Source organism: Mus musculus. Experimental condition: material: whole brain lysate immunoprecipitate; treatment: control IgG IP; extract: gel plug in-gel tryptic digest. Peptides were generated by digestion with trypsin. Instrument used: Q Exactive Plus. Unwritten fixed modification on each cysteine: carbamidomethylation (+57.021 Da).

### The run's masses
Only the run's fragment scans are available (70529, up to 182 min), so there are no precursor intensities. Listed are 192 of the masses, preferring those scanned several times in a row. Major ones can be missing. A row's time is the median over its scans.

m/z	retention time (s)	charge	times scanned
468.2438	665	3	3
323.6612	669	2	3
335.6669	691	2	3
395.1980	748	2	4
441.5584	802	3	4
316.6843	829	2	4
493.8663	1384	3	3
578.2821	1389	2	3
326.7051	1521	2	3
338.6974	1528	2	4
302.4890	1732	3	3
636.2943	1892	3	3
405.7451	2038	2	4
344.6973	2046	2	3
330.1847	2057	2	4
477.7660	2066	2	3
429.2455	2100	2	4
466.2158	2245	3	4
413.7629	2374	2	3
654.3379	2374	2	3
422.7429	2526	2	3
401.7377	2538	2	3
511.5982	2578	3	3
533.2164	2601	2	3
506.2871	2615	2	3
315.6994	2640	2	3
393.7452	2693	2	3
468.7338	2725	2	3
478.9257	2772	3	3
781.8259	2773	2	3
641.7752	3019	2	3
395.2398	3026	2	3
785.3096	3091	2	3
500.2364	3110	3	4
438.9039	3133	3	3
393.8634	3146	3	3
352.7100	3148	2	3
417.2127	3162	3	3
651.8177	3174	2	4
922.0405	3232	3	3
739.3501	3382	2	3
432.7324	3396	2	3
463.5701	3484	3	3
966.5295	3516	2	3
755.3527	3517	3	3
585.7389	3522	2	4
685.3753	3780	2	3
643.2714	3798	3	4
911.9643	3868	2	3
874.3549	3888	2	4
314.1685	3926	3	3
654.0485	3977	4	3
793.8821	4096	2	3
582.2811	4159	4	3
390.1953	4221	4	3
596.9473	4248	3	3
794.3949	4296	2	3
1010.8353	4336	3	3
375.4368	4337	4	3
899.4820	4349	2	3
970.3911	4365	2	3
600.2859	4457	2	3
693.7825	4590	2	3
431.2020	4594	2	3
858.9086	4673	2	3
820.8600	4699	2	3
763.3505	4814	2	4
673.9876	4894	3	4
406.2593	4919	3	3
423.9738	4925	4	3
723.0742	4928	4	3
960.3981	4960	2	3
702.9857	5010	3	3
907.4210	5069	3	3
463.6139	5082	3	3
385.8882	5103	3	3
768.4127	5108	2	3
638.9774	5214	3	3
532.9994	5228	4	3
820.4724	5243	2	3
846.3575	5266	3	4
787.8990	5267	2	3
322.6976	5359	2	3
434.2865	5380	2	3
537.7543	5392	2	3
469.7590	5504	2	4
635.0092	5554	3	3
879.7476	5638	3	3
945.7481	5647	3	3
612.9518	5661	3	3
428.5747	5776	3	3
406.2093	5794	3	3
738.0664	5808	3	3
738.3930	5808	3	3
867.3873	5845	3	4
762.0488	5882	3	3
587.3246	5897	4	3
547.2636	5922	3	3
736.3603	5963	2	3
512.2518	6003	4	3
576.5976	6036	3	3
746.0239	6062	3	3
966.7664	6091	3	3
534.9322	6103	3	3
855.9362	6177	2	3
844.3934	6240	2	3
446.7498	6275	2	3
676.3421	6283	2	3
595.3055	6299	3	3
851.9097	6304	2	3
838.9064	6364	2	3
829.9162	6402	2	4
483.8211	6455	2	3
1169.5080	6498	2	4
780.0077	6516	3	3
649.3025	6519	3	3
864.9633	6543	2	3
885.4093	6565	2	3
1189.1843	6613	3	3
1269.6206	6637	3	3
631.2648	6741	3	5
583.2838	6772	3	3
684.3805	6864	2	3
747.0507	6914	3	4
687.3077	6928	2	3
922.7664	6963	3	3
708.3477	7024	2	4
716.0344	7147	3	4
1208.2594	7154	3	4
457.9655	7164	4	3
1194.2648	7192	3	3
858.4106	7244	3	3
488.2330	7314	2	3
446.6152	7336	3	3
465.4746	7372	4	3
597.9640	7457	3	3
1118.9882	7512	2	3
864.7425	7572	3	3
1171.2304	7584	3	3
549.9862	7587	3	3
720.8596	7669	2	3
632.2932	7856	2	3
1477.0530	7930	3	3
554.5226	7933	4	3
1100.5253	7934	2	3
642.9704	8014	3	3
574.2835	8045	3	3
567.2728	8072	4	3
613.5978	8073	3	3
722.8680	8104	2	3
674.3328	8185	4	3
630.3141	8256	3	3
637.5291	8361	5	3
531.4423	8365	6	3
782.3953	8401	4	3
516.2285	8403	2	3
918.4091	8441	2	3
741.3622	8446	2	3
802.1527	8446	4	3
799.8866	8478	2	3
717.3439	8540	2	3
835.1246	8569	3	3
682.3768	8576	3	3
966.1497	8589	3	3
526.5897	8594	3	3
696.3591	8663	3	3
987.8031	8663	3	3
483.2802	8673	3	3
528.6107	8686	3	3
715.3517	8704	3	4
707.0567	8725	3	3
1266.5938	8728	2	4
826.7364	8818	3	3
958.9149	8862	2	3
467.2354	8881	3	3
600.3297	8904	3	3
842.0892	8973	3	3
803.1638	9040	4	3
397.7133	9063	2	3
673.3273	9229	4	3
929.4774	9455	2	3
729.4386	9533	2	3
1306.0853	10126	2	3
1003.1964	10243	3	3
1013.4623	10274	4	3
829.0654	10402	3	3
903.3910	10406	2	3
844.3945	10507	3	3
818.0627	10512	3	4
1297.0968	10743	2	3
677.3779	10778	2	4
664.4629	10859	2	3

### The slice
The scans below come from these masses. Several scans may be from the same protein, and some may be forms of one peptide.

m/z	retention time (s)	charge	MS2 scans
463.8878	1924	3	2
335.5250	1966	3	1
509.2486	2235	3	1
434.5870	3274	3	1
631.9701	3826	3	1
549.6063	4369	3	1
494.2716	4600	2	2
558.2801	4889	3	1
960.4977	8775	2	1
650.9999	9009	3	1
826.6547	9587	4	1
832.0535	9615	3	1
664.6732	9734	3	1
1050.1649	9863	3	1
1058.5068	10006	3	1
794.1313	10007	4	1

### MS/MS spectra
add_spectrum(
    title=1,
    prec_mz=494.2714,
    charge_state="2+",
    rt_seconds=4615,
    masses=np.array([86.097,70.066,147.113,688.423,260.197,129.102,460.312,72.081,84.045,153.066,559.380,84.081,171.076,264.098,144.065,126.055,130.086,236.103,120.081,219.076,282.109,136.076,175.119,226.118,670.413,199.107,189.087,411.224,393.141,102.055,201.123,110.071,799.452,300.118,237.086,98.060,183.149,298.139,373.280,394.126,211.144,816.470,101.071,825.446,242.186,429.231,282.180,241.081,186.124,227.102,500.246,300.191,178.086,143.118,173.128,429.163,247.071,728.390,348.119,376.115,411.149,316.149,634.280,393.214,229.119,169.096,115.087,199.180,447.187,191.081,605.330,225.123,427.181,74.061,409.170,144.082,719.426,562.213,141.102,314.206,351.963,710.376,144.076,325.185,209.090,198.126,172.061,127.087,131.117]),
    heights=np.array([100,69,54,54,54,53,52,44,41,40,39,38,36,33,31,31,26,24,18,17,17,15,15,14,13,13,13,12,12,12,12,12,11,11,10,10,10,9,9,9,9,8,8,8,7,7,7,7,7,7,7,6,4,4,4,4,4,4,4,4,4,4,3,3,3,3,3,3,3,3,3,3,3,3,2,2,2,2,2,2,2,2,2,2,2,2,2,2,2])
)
Rank 1: [Acetyl]-EQEVSILK
Certainty: 0.90
Protein: Myosin-9 (Myh9, Q8VDD5)
Fragment matches: y1 (147.11), y2 (260.20), y3 (373.28), y4 (460.31), y5 (559.38), y6 (688.42), b1 (172.06), b2 (300.12), b3 (429.16), y1-18 (129.10), y1-17 (130.09), y2-18 (242.19), y6-18 (670.41), y7-17 (799.45), b2-18 (282.11), b3-18 (411.15), a1 (144.07), int. SI-28 (173.13), int. SI (201.12), int. EV (229.12), int. VSI-18 (282.18), int. EVS-18 (298.14), int. VSI (300.19), int. SIL (314.21), int. EVS (316.15), int. EVSI (429.23), imm V (72.08), imm E-18 (84.05), imm K-17 (84.08), imm L/I (86.10), imm Q (101.07), imm E (102.06)

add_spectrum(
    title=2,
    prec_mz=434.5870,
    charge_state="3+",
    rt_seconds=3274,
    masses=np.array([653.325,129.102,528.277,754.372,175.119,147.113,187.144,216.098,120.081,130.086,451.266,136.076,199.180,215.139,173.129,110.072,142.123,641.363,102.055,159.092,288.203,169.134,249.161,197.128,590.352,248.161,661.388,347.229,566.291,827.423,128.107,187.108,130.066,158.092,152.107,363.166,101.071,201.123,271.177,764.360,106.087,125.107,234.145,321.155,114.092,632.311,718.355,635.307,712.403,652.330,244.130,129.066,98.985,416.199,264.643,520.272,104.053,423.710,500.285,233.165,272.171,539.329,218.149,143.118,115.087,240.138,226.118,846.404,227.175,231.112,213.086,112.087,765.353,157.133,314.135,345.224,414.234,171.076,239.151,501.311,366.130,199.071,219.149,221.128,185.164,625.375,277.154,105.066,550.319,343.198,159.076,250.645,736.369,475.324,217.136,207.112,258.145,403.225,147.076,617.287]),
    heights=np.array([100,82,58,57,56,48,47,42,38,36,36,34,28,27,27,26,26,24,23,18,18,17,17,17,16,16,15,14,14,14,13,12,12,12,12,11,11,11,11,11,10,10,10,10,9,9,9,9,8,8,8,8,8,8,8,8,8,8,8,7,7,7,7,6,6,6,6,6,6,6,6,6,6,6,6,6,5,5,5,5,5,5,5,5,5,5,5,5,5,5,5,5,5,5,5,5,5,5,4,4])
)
Rank 1: no reliable match

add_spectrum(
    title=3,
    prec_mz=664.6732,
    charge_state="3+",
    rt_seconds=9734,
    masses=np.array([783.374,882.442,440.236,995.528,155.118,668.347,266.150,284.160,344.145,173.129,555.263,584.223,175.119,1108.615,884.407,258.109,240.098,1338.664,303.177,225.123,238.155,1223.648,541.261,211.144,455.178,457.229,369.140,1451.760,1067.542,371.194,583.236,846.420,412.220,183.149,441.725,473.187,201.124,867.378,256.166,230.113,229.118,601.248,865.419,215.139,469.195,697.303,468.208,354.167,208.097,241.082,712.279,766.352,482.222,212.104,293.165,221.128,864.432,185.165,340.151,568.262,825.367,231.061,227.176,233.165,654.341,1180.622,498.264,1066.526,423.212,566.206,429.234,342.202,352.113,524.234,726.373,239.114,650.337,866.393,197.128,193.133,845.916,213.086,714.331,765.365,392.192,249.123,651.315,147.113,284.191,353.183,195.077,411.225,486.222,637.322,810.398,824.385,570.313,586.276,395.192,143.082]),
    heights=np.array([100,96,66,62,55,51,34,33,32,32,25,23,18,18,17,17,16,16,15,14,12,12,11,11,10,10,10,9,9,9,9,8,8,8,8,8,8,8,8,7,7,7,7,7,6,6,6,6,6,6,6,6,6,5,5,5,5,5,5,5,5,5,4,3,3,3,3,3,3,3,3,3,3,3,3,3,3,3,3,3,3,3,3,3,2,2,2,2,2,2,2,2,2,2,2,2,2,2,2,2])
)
Rank 1: [Acetyl]-LQQELDDLLVDLDHQR
Certainty: 0.85
Protein: Myosin-9 (Myh9, Q8VDD5)
Fragment matches: y1 (175.12), y2 (303.18), y3 (440.24), y4 (555.26), y5 (668.35), y6 (783.37), y6(2+) (392.19), y7 (882.44), y7(2+) (441.73), y8 (995.53), y8(2+) (498.26), y9 (1108.62), y10 (1223.65), y11 (1338.66), y12 (1451.76), y12(2+) (726.37), b2 (284.16), b3 (412.22), b4 (541.26), b5 (654.34), b7 (884.41), y3-17 (423.21), y5-18 (650.34), y5-17 (651.32), y6-18 (765.37), y6-17 (766.35), y7-18 (864.43), y7-17 (865.42), y14-18(2+) (845.92), y14-17(2+) (846.42), b2-18 (266.15), b3-17 (395.19), b4-17 (524.23), b5-17 (637.32), b7-18 (866.39), b7-17 (867.38), a2 (256.17), int. LD-28 (201.12), int. LL (227.18), int. LD (229.12), int. QE-28 (230.11), int. DD (231.06), int. QE-18 (240.10), int. QE (258.11), int. DLL (342.20), int. LDD (344.15), int. QEL-18 (353.18), int. QEL (371.19), int. LDDL (457.23), int. ELDD (473.19), int. QELD (486.22)

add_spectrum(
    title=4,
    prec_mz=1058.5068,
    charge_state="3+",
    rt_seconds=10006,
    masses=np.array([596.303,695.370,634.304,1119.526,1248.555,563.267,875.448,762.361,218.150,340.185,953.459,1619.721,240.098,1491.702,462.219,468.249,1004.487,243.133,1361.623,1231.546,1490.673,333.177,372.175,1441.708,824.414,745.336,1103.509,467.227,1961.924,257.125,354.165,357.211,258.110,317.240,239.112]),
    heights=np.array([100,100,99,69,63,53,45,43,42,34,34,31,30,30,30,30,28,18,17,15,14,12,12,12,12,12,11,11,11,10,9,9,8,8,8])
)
Rank 1: [Delta:H(2)C(2)]-ALEQQVEEMKTQLEELEDELQATEDAK
Certainty: 0.90
Protein: Myosin-9 (Myh9, Q8VDD5)
Fragment matches: y2 (218.15), y3 (333.18), y4 (462.22), y5 (563.27), y6 (634.30), y7 (762.36), y8 (875.45), y9 (1004.49), y10 (1119.53), y11 (1248.56), y12 (1361.62), y13 (1490.67), y14 (1619.72), y17 (1961.92), b3 (340.19), b4 (468.25), b5 (596.30), b6 (695.37), b7 (824.41), b8 (953.46), b12 (1441.71), y7-17 (745.34), y11-17 (1231.55), int. EQ-18 (240.10), int. LE (243.13), int. QQ (257.13), int. EQ (258.11), int. LEE-18 (354.17), int. LEE (372.18)

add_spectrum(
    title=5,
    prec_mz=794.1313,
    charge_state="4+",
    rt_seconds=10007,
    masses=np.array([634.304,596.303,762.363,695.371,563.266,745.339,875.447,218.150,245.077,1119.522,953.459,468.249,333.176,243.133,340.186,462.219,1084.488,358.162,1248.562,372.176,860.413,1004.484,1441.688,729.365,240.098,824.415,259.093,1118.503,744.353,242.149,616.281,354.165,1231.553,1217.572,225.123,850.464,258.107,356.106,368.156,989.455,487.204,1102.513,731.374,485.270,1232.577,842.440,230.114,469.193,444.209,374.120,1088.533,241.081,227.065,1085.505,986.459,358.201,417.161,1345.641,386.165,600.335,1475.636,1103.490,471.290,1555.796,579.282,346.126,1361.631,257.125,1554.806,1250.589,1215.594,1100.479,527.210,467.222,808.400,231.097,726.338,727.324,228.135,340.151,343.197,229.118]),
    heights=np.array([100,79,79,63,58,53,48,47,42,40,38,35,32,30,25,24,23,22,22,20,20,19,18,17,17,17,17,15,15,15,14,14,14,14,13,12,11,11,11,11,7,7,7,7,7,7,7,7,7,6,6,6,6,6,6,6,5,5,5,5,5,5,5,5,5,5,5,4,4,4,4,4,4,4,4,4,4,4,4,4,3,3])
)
Same neutral mass as scan 4, in a different charge state and at about the same time. Shared peaks include that scan's y5, y6, y7, y8, y9, y10, y11 and y12.
Rank 1: [Delta:H(2)C(2)]-ALEQQVEEMKTQLEELEDELQATEDAK
Certainty: 0.90
Protein: Myosin-9 (Myh9, Q8VDD5)
Fragment matches: y2 (218.15), y3 (333.18), y4 (462.22), y5 (563.27), y6 (634.30), y7 (762.36), y8 (875.45), y9 (1004.48), y10 (1119.52), y11 (1248.56), y12 (1361.63), b3 (340.19), b4 (468.25), b5 (596.30), b6 (695.37), b7 (824.42), b8 (953.46), b9 (1084.49), b12 (1441.69), b18(2+) (1085.51), y4-18 (444.21), y7-18 (744.35), y7-17 (745.34), y19-17(2+) (1102.51), b5-17 (579.28), int. LE-18 (225.12), int. ED-18 (227.07), int. QV (228.14), int. VE (229.12), int. TQ (230.11), int. TE (231.10), int. EQ-18 (240.10), int. EE-18 (241.08), int. QL (242.15), int. LE (243.13), int. ED (245.08), int. QQ (257.13), int. EQ (258.11), int. EE (259.09), int. VEE-18 (340.15), int. TQL (343.20), int. TED (346.13), int. LEE-18 (354.17), int. EDE-18 (356.11), int. VEE (358.16), int. EQQ-18 (368.16), int. LEE (372.18), int. EDE (374.12), int. EQQ (386.17), int. ATED (417.16), int. KTQL (471.29), int. ELED (487.20)

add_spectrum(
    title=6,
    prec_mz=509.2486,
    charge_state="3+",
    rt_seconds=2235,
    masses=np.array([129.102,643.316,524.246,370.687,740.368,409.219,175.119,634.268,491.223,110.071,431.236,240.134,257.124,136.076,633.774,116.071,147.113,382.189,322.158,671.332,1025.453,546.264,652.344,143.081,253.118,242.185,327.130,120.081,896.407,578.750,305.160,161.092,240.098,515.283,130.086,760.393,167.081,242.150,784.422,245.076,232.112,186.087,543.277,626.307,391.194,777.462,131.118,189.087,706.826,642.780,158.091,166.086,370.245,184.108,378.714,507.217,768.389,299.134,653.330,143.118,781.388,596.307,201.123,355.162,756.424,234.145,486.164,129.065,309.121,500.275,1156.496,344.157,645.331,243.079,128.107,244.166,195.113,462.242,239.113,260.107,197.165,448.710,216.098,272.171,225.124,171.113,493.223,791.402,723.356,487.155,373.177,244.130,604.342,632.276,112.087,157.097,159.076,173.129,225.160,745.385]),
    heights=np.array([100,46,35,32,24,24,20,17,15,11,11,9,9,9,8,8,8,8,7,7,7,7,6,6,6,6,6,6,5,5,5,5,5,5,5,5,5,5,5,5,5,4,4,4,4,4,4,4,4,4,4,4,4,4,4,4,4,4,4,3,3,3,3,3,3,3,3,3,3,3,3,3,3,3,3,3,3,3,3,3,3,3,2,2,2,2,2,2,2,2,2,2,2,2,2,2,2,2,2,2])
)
Rank 1: LKQMEDEKN[Deamidated]SFR
Certainty: 0.99
Protein: Myosin-9 (Myh9, Q8VDD5)
Fragment matches: y1 (175.12), y3 (409.22), y4 (524.25), y5 (652.34), y6 (781.39), y6(2+) (391.19), y7 (896.41), y7(2+) (448.71), y8 (1025.45), y9 (1156.50), y9(2+) (578.75), y10(2+) (642.78), y11(2+) (706.83), b2 (242.19), b3 (370.25), b6(2+) (373.18), y1-17 (158.09), y2-17 (305.16), y4-17 (507.22), y6-18(2+) (382.19), y10-18(2+) (633.77), y10-17(2+) (634.27), b2-17 (225.16), imm R-17 (112.09), imm F (120.08)

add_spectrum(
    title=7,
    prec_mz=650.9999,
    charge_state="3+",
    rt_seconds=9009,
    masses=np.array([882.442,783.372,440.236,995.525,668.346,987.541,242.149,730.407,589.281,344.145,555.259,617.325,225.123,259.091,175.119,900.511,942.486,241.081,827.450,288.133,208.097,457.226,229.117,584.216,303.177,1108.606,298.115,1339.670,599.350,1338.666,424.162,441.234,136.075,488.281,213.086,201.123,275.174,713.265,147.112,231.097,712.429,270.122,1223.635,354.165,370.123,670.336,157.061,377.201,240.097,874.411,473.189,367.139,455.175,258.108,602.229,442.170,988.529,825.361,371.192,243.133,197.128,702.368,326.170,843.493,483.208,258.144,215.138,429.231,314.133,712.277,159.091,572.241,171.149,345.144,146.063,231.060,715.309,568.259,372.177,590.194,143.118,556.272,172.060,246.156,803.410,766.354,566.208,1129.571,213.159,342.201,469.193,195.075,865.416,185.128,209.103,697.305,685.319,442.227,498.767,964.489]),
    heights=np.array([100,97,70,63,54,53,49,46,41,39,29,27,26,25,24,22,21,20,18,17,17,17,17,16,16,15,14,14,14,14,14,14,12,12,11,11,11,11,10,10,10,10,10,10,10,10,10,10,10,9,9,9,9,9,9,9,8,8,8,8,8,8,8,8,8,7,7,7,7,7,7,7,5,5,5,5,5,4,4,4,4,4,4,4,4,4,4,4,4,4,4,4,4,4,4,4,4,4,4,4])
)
Relative to scan 3, the neutral mass is about 41.02 Da lighter. Shared peaks include that scan's y4, y5, y6, y7, y8, y9, y10 and y11. Moved by the same mass: scan 3's b3 to 371.19.
Rank 1: LQQ[Deamidated]ELDDLLVDLDHQR
Certainty: 0.90
Protein: Myosin-9 (Myh9, Q8VDD5)
Fragment matches: y1 (175.12), y2 (303.18), y3 (440.24), y4 (555.26), y5 (668.35), y6 (783.37), y7 (882.44), y8 (995.53), y9 (1108.61), y10 (1223.64), y11 (1338.67), b2 (242.15), b3 (371.19), y7-17 (865.42), b2-17 (225.12), b3-17 (354.17), b4-17 (483.21), b7-18 (825.36), int. LD-28 (201.12), int. LV (213.16), int. EL-28 (215.14), int. LD (229.12), int. DD (231.06), int. Q[Deamidated]E-28 (231.10), int. Q[Deamidated]E-18 (241.08), int. EL (243.13), int. QQ[Deamidated] (258.11), int. Q[Deamidated]E (259.09), int. DLL (342.20), int. LDD (344.15), int. Q[Deamidated]EL (372.18), int. LDDL (457.23), int. ELDD (473.19), y11 iso1 (1339.67)

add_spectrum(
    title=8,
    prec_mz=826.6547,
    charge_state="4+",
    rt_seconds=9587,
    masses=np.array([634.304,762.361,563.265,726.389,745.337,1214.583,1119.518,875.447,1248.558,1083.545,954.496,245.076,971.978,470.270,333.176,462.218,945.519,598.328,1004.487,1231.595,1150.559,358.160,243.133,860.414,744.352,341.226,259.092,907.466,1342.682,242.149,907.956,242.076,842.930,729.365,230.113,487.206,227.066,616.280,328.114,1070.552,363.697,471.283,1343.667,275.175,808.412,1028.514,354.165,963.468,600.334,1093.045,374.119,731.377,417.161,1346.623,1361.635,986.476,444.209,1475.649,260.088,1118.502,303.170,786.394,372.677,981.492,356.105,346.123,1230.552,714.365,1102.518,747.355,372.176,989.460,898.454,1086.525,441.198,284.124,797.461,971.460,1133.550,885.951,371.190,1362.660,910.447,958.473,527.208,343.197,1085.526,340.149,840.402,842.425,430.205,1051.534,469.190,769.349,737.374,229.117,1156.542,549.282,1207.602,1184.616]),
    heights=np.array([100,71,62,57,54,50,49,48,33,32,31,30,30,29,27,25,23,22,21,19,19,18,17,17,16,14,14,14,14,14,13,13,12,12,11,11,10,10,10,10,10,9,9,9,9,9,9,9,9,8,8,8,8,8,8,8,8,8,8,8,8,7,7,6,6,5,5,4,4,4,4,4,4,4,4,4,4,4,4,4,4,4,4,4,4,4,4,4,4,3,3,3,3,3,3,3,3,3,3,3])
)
Compared with scan 4, this peptide measures about 130.09 Da heavier. The peaks in common include scan 4's y5, y6, y7, y8, y9, y10, y11 and y12. Moved by the same mass: that scan's b3 to 470.27 (b4 here), b4 to 598.33 (b5 here), b5 to 726.39 (b6 here), b7 to 954.50 (b8 here), b8 to 1083.55 (b9 here).
Rank 1: RALEQQVEEMKTQLEELEDELQATEDAK
Certainty: 0.99
Protein: Myosin-9 (Myh9, Q8VDD5)
Fragment matches: y3 (333.18), y4 (462.22), y5 (563.27), y6 (634.30), y7 (762.36), y8 (875.45), y9 (1004.49), y10 (1119.52), y11 (1248.56), y12 (1361.64), b3 (341.23), b4 (470.27), b5 (598.33), b6 (726.39), b6(2+) (363.70), b8 (954.50), b9 (1083.55), b10 (1214.58), b11 (1342.68), b13(2+) (786.39), b14(2+) (842.93), b15(2+) (907.47), b16(2+) (971.98), b17(2+) (1028.51), b18(2+) (1093.05), b19(2+) (1150.56), y4-18 (444.21), y7-18 (744.35), y7-17 (745.34), y7-18(2+) (372.68), y9-18 (986.48), y11-18 (1230.55), y19-17(2+) (1102.52), b15-18(2+) (898.45), b16-17(2+) (963.47), b23-17(2+) (1362.66), int. ED-18 (227.07), int. VE (229.12), int. TQ (230.11), int. QL (242.15), int. LE (243.13), int. ED (245.08), int. EE (259.09), int. TED-18 (328.11), int. VEE-18 (340.15), int. TQL (343.20), int. TED (346.12), int. LEE-18 (354.17), int. VEE (358.16), int. LEQ (371.19), int. LEE (372.18), int. EDE (374.12), int. ATED (417.16), int. ELED (487.21)

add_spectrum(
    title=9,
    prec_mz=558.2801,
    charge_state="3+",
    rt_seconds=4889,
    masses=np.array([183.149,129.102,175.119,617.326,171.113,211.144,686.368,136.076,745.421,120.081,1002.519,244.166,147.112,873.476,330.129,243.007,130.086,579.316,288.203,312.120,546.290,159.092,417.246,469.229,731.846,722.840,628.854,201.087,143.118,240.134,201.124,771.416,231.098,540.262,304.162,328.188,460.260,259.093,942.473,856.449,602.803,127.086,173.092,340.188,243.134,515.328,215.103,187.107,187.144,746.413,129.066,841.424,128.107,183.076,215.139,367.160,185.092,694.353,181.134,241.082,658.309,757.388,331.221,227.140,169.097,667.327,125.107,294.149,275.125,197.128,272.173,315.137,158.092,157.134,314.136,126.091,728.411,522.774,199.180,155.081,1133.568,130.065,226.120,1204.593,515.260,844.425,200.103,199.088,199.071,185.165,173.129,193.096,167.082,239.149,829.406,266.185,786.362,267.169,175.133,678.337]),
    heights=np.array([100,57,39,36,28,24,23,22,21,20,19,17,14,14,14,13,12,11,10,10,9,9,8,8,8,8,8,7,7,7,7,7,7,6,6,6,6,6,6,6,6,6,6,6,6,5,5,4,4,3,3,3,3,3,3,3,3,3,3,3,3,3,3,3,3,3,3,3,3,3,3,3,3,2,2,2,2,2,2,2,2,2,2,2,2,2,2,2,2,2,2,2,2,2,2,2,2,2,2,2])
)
Rank 1: [Delta:H(2)C(2)]-ALEEAMEQKAELER
Certainty: 0.85
Protein: Myosin-9 (Myh9, Q8VDD5)
Fragment matches: y1 (175.12), y2 (304.16), y3 (417.25), y4 (546.29), y5 (617.33), y6 (745.42), y7 (873.48), y8 (1002.52), y9 (1133.57), y10 (1204.59), y10(2+) (602.80), y11(2+) (667.33), y12(2+) (731.85), b2 (211.14), b3 (340.19), b4 (469.23), b5 (540.26), y1-17 (158.09), y7-17 (856.45), y12-18(2+) (722.84), a2 (183.15), int. EA-28 (173.09), int. EA-18 (183.08), int. EA (201.09), int. LE-28 (215.14), int. EE-28 (231.10), int. EE-18 (241.08), int. LE (243.13), int. EE (259.09), int. EEA-18 (312.12), int. EEA (330.13)

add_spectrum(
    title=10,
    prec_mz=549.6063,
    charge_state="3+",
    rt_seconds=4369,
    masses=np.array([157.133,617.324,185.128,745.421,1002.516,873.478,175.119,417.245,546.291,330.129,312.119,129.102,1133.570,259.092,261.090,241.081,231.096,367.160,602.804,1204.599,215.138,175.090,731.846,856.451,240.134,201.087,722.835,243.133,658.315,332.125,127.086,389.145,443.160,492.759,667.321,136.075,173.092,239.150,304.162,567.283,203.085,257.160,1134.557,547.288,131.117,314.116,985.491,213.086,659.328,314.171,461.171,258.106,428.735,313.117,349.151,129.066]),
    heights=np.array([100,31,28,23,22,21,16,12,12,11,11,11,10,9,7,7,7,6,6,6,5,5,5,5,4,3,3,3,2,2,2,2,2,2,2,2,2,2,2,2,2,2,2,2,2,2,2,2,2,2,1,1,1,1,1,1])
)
Relative to scan 9, this peptide measures about 26.02 Da lighter. Recurring here: that scan's y6, y7, y8, y9, y10, y10(2+), y11(2+) and y12(2+). Moved by the same mass: scan 9's b2 to 185.13, b3 to 314.17.
Rank 1: ALEEAMEQKAELER
Certainty: 0.99
Protein: Myosin-9 (Myh9, Q8VDD5)
Fragment matches: y1 (175.12), y2 (304.16), y3 (417.25), y4 (546.29), y5 (617.32), y6 (745.42), y7 (873.48), y8 (1002.52), y9 (1133.57), y9(2+) (567.28), y10 (1204.60), y10(2+) (602.80), y11(2+) (667.32), y12(2+) (731.85), b2 (185.13), b3 (314.17), y7-17 (856.45), y7-17(2+) (428.74), y8-17 (985.49), y8-18(2+) (492.76), y11-18(2+) (658.32), y12-18(2+) (722.84), a2 (157.13), int. EA-28 (173.09), int. AM-28 (175.09), int. EA (201.09), int. AM (203.09), int. LE-28 (215.14), int. EE-28 (231.10), int. EE-18 (241.08), int. LE (243.13), int. QK (257.16), int. EQ (258.11), int. EE (259.09), int. ME (261.09), int. EEA-18 (312.12), int. EAM-18 (314.12), int. EEA (330.13), int. EAM (332.13), int. MEQ (389.15), int. EEAM (461.17)

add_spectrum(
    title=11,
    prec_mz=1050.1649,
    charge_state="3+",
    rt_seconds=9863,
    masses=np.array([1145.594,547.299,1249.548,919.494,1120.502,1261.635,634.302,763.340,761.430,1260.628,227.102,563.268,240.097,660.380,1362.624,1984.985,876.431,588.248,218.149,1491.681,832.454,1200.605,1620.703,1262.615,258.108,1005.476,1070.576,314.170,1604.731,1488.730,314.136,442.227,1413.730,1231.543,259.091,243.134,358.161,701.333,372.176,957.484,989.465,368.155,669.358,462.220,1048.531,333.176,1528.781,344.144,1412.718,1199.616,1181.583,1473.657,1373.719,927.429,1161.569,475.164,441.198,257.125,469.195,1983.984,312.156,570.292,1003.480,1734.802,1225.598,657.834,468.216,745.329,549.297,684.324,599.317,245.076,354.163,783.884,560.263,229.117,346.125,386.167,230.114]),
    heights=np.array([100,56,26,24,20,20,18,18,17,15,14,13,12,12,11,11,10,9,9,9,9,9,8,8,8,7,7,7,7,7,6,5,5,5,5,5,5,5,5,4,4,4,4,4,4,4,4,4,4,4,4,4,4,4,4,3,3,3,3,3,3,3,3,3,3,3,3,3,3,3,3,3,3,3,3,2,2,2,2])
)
Against scan 5, this peptide measures about 25.02 Da lighter. Recurring here: scan 5's y2, y3, y4, y5 and y6.
Rank 1: ALEQQVEEMKTQLEELEDELQ[Deamidated]ATEDAK
Certainty: 0.99
Protein: Myosin-9 (Myh9, Q8VDD5)
Fragment matches: y2 (218.15), y3 (333.18), y4 (462.22), y5 (563.27), y6 (634.30), y7 (763.34), y8 (876.43), y9 (1005.48), y10 (1120.50), y11 (1249.55), y12 (1362.62), y13 (1491.68), y14 (1620.70), b3 (314.17), b4 (442.23), b5 (570.29), b6 (669.36), b8 (927.43), b13 (1528.78), y7-18 (745.33), y11-18 (1231.54), y13-18 (1473.66), int. TED (346.13), int. LEE-18 (354.16), int. VEE (358.16), int. EQQ-18 (368.16), int. LEE (372.18), int. EQQ (386.17)

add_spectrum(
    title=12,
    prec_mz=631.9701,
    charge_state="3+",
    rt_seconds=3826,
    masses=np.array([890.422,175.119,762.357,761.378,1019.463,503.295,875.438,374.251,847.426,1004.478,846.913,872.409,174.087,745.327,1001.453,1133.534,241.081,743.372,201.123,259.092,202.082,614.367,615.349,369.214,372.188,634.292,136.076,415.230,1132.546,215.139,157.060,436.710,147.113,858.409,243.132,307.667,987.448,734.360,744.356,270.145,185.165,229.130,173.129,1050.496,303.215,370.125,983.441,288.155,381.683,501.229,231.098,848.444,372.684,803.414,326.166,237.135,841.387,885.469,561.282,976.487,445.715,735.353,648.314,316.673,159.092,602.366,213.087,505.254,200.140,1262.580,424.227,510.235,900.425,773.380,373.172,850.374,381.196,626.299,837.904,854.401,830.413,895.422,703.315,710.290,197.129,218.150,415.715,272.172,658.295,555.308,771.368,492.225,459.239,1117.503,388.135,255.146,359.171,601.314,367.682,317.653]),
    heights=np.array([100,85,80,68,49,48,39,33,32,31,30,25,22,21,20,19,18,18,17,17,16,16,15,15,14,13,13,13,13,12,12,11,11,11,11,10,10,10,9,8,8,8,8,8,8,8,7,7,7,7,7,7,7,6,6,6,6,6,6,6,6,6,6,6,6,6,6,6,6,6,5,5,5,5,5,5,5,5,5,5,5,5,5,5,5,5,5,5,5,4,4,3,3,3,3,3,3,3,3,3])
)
Rank 1: NSFREQLEEEEEAKR
Certainty: 0.99
Protein: Myosin-9 (Myh9, Q8VDD5)
Fragment matches: y1 (175.12), y2 (303.22), y3 (374.25), y4 (503.30), y5(2+) (316.67), y6 (761.38), y6(2+) (381.20), y7 (890.42), y7(2+) (445.72), y8 (1019.46), y8(2+) (510.24), y9 (1132.55), y12(2+) (773.38), y13(2+) (846.91), b2 (202.08), b4 (505.25), b5 (634.29), b5(2+) (317.65), b6 (762.36), b6(2+) (381.68), b7 (875.44), b8 (1004.48), b9 (1133.53), b10 (1262.58), y5-18(2+) (307.67), y6-18 (743.37), y6-18(2+) (372.19), y6-17(2+) (372.68), y7-18 (872.41), y7-18(2+) (436.71), y8-18 (1001.45), y8-18(2+) (501.23), y13-18(2+) (837.90), b6-18 (744.36), b6-17 (745.33), b6-17(2+) (373.17), b7-17 (858.41), b8-17 (987.45), a2 (174.09), a6 (734.36), a8 (976.49), precursor-17(3+) (626.30), int. AK (200.14), int. LE-28 (215.14), int. EE-28 (231.10), int. EE-18 (241.08), int. LE (243.13), int. EE (259.09), int. EEE-18 (370.13), int. EEE (388.14), int. FREQ (561.28)

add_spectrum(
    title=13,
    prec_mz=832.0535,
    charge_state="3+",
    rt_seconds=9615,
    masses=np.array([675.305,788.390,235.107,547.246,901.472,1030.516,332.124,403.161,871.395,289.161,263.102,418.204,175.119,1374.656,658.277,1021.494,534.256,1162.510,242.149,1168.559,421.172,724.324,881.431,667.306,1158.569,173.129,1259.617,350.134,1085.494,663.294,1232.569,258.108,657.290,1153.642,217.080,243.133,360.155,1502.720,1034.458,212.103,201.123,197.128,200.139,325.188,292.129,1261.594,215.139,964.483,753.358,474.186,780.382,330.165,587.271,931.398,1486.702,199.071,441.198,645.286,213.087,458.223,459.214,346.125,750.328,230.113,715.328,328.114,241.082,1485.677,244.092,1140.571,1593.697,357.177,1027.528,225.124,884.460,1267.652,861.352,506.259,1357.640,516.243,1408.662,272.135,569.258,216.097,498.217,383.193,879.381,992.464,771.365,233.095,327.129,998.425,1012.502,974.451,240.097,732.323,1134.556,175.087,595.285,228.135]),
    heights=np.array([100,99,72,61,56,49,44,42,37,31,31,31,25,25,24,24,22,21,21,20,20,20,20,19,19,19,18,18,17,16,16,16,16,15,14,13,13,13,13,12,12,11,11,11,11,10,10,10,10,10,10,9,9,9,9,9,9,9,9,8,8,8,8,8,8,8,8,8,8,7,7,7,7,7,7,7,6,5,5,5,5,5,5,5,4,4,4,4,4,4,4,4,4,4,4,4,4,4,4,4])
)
Rank 1: DFSALESQ[Deamidated]LQDTQELLQEENR
Certainty: 0.98
Protein: Myosin-9 (Myh9, Q8VDD5)
Fragment matches: y1 (175.12), y2 (289.16), y3 (418.20), y4 (547.25), y5 (675.31), y6 (788.39), y7 (901.47), y8 (1030.52), y9 (1158.57), y10 (1259.62), y11 (1374.66), y12 (1502.72), b2 (263.10), b3 (350.13), b4 (421.17), b5 (534.26), b6 (663.29), b7 (750.33), b9 (992.46), b14 (1593.70), y2-17 (272.14), y5-18 (657.29), y5-17 (658.28), y6-17 (771.37), y8-18 (1012.50), y9-18 (1140.57), y12-17 (1485.68), b3-18 (332.12), b4-18 (403.16), b5-18 (516.24), b6-18 (645.29), b7-18 (732.32), b9-18 (974.45), a2 (235.11), a5 (506.26), int. ES-18 (199.07), int. TQ-18 (212.10), int. LE-28 (215.14), int. QD-28 (216.10), int. ES (217.08), int. LE-18 (225.12), int. TQ (230.11), int. QE-18 (240.10), int. LQ (242.15), int. LE (243.13), int. QD (244.09), int. QE (258.11), int. ESQ[Deamidated]-18 (328.11), int. LES (330.17), int. ESQ[Deamidated] (346.13), int. LQD (357.18), int. SQ[Deamidated]LQ (458.22), int. DTQE (474.19)

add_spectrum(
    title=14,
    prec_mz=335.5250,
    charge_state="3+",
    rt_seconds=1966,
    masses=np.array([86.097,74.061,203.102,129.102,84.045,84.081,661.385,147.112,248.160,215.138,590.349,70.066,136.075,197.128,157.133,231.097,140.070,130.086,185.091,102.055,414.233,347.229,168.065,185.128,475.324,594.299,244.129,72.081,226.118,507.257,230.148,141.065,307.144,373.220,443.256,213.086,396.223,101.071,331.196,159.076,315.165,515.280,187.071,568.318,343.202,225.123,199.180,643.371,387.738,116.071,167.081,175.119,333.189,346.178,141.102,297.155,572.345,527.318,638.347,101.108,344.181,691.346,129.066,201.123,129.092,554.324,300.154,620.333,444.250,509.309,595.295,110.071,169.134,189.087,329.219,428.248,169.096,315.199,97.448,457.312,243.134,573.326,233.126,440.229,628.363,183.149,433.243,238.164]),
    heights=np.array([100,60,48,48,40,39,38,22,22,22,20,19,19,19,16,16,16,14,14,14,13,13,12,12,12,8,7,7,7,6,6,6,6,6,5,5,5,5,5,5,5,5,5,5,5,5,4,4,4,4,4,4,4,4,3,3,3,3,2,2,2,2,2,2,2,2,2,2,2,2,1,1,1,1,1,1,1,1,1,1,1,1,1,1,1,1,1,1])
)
Rank 1: TELADKVTK
Certainty: 0.99
Protein: Myosin-9 (Myh9, Q8VDD5)
Fragment matches: y1 (147.11), y1(2+) (74.06), y2 (248.16), y3 (347.23), y4 (475.32), y4(2+) (238.16), y5 (590.35), y6 (661.39), y6(2+) (331.20), y7(2+) (387.74), b2 (231.10), b3 (344.18), y1-18 (129.10), y1-17 (130.09), y2-18 (230.15), y2-17(2+) (116.07), y3-18 (329.22), y4-18 (457.31), y5-18 (572.35), y5-17 (573.33), y6-18 (643.37), y8-18(2+) (443.26), b2-18 (213.09), a2 (203.10), int. LA-28 (157.13), int. AD-28 (159.08), int. LA (185.13), int. AD (187.07), int. VT (201.12), int. EL-28 (215.14), int. EL-18 (225.12), int. EL (243.13), int. DK (244.13), int. LAD (300.15), int. ADK (315.17), int. ADKV (414.23), int. LADK (428.25), imm V (72.08), imm E-18 (84.05), imm K-17 (84.08), imm L/I (86.10), imm K (101.11), imm E (102.06)

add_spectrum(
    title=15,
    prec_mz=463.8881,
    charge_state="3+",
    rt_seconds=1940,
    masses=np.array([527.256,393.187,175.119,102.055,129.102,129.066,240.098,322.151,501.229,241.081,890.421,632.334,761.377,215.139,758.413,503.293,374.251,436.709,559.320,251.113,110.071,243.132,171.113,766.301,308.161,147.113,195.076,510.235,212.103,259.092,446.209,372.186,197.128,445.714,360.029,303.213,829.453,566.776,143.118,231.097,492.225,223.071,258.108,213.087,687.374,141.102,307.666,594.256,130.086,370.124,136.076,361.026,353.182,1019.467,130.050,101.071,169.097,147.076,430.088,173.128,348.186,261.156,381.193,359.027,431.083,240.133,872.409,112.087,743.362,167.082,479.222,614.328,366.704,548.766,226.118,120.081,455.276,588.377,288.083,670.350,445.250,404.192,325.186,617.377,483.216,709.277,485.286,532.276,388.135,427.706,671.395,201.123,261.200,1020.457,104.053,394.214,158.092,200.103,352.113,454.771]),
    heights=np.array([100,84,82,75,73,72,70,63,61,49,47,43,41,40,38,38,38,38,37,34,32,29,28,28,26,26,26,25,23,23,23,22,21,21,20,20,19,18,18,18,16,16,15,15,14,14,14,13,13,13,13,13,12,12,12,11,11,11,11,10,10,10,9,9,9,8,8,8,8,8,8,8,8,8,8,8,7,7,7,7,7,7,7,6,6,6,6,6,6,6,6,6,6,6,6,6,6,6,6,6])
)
Relative to scan 12, this peptide measures about 504.25 Da lighter. Recurring here: scan 12's y3, y4, y6, y6(2+), y7, y7(2+), y8 and y8(2+). Moved by the same mass: that scan's b6 to 258.11 (b2 here).
Rank 1: EQLEEEEEAKR
Certainty: 0.99
Protein: Myosin-9 (Myh9, Q8VDD5)
Fragment matches: y1 (175.12), y2 (303.21), y3 (374.25), y4 (503.29), y5 (632.33), y6 (761.38), y6(2+) (381.19), y7 (890.42), y7(2+) (445.71), y8 (1019.47), y8(2+) (510.24), y9(2+) (566.78), b2 (258.11), y1-17 (158.09), y4-18 (485.29), y5-18 (614.33), y5-18(2+) (307.67), y5-17(2+) (308.16), y6-18 (743.36), y6-18(2+) (372.19), y7-18 (872.41), y7-18(2+) (436.71), y8-18(2+) (501.23), b2-18 (240.10), b2-17 (241.08), b3-18 (353.18), a1 (102.06), int. EEE-18 (370.12), int. EEE (388.14), imm Q (101.07), imm R-17 (112.09)

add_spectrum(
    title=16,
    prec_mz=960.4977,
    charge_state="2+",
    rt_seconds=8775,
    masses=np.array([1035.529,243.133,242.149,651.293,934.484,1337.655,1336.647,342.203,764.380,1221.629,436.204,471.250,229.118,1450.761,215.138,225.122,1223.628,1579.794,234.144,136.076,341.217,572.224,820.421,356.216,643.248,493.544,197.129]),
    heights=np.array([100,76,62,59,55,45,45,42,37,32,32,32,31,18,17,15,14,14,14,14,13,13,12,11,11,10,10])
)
Rank 1: LQVELDSVTGLLSQSDSK via the M+1 peak
Certainty: 0.60
Lower-ranked matches: LQ[Deamidated]VELDSVTGLLSQSDSK (0.20)
Either deamidation, or the instrument picked a heavier isotope.
Protein: Myosin-9 (Myh9, Q8VDD5), if the peptide is right
Fragment matches (best match): y2 (234.14), y4 (436.20), y6 (651.29), y7 (764.38), y9 (934.48), y10 (1035.53), y12 (1221.63), y13 (1336.65), b2 (242.15), b3 (341.22), b2-17 (225.12), int. EL-28 (215.14), int. VE (229.12), int. EL (243.13), int. VEL (342.20), y13 iso1 (1337.66)

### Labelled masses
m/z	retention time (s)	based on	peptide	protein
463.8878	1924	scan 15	EQLEEEEEAKR	Myh9
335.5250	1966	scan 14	TELADKVTK	Myh9
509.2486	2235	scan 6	LKQMEDEKN[Deamidated]SFR	Myh9
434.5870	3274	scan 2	unknown	-
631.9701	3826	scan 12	NSFREQLEEEEEAKR	Myh9
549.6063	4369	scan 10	ALEEAMEQKAELER	Myh9
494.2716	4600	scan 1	[Acetyl]-EQEVSILK	Myh9
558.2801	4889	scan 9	[Delta:H(2)C(2)]-ALEEAMEQKAELER	Myh9
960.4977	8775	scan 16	LQVELDSVTGLLSQSDSK via the M+1 peak (uncertain)	Myh9, if the peptide is right
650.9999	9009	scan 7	LQQ[Deamidated]ELDDLLVDLDHQR	Myh9
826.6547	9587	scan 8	RALEQQVEEMKTQLEELEDELQATEDAK	Myh9
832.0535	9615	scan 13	DFSALESQ[Deamidated]LQDTQELLQEENR	Myh9
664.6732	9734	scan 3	[Acetyl]-LQQELDDLLVDLDHQR	Myh9
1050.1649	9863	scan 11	ALEQQVEEMKTQLEELEDELQ[Deamidated]ATEDAK	Myh9
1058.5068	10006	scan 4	[Delta:H(2)C(2)]-ALEQQVEEMKTQLEELEDELQATEDAK	Myh9
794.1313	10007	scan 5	[Delta:H(2)C(2)]-ALEQQVEEMKTQLEELEDELQATEDAK	Myh9

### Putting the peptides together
- Scans 1, 3, 4, 5, 6, 7, 8, 9, 10, 11, 12, 13, 14 and 15: 10 peptides of Myosin-9 (Myh9, Q8VDD5). These scans cover residues 1166-1173, 1269-1277, 1302-1322, 1331-1353, 1418-1433, 1484-1497 and 1528-1555 of its 1960 residues. Scan 16 may belong here too.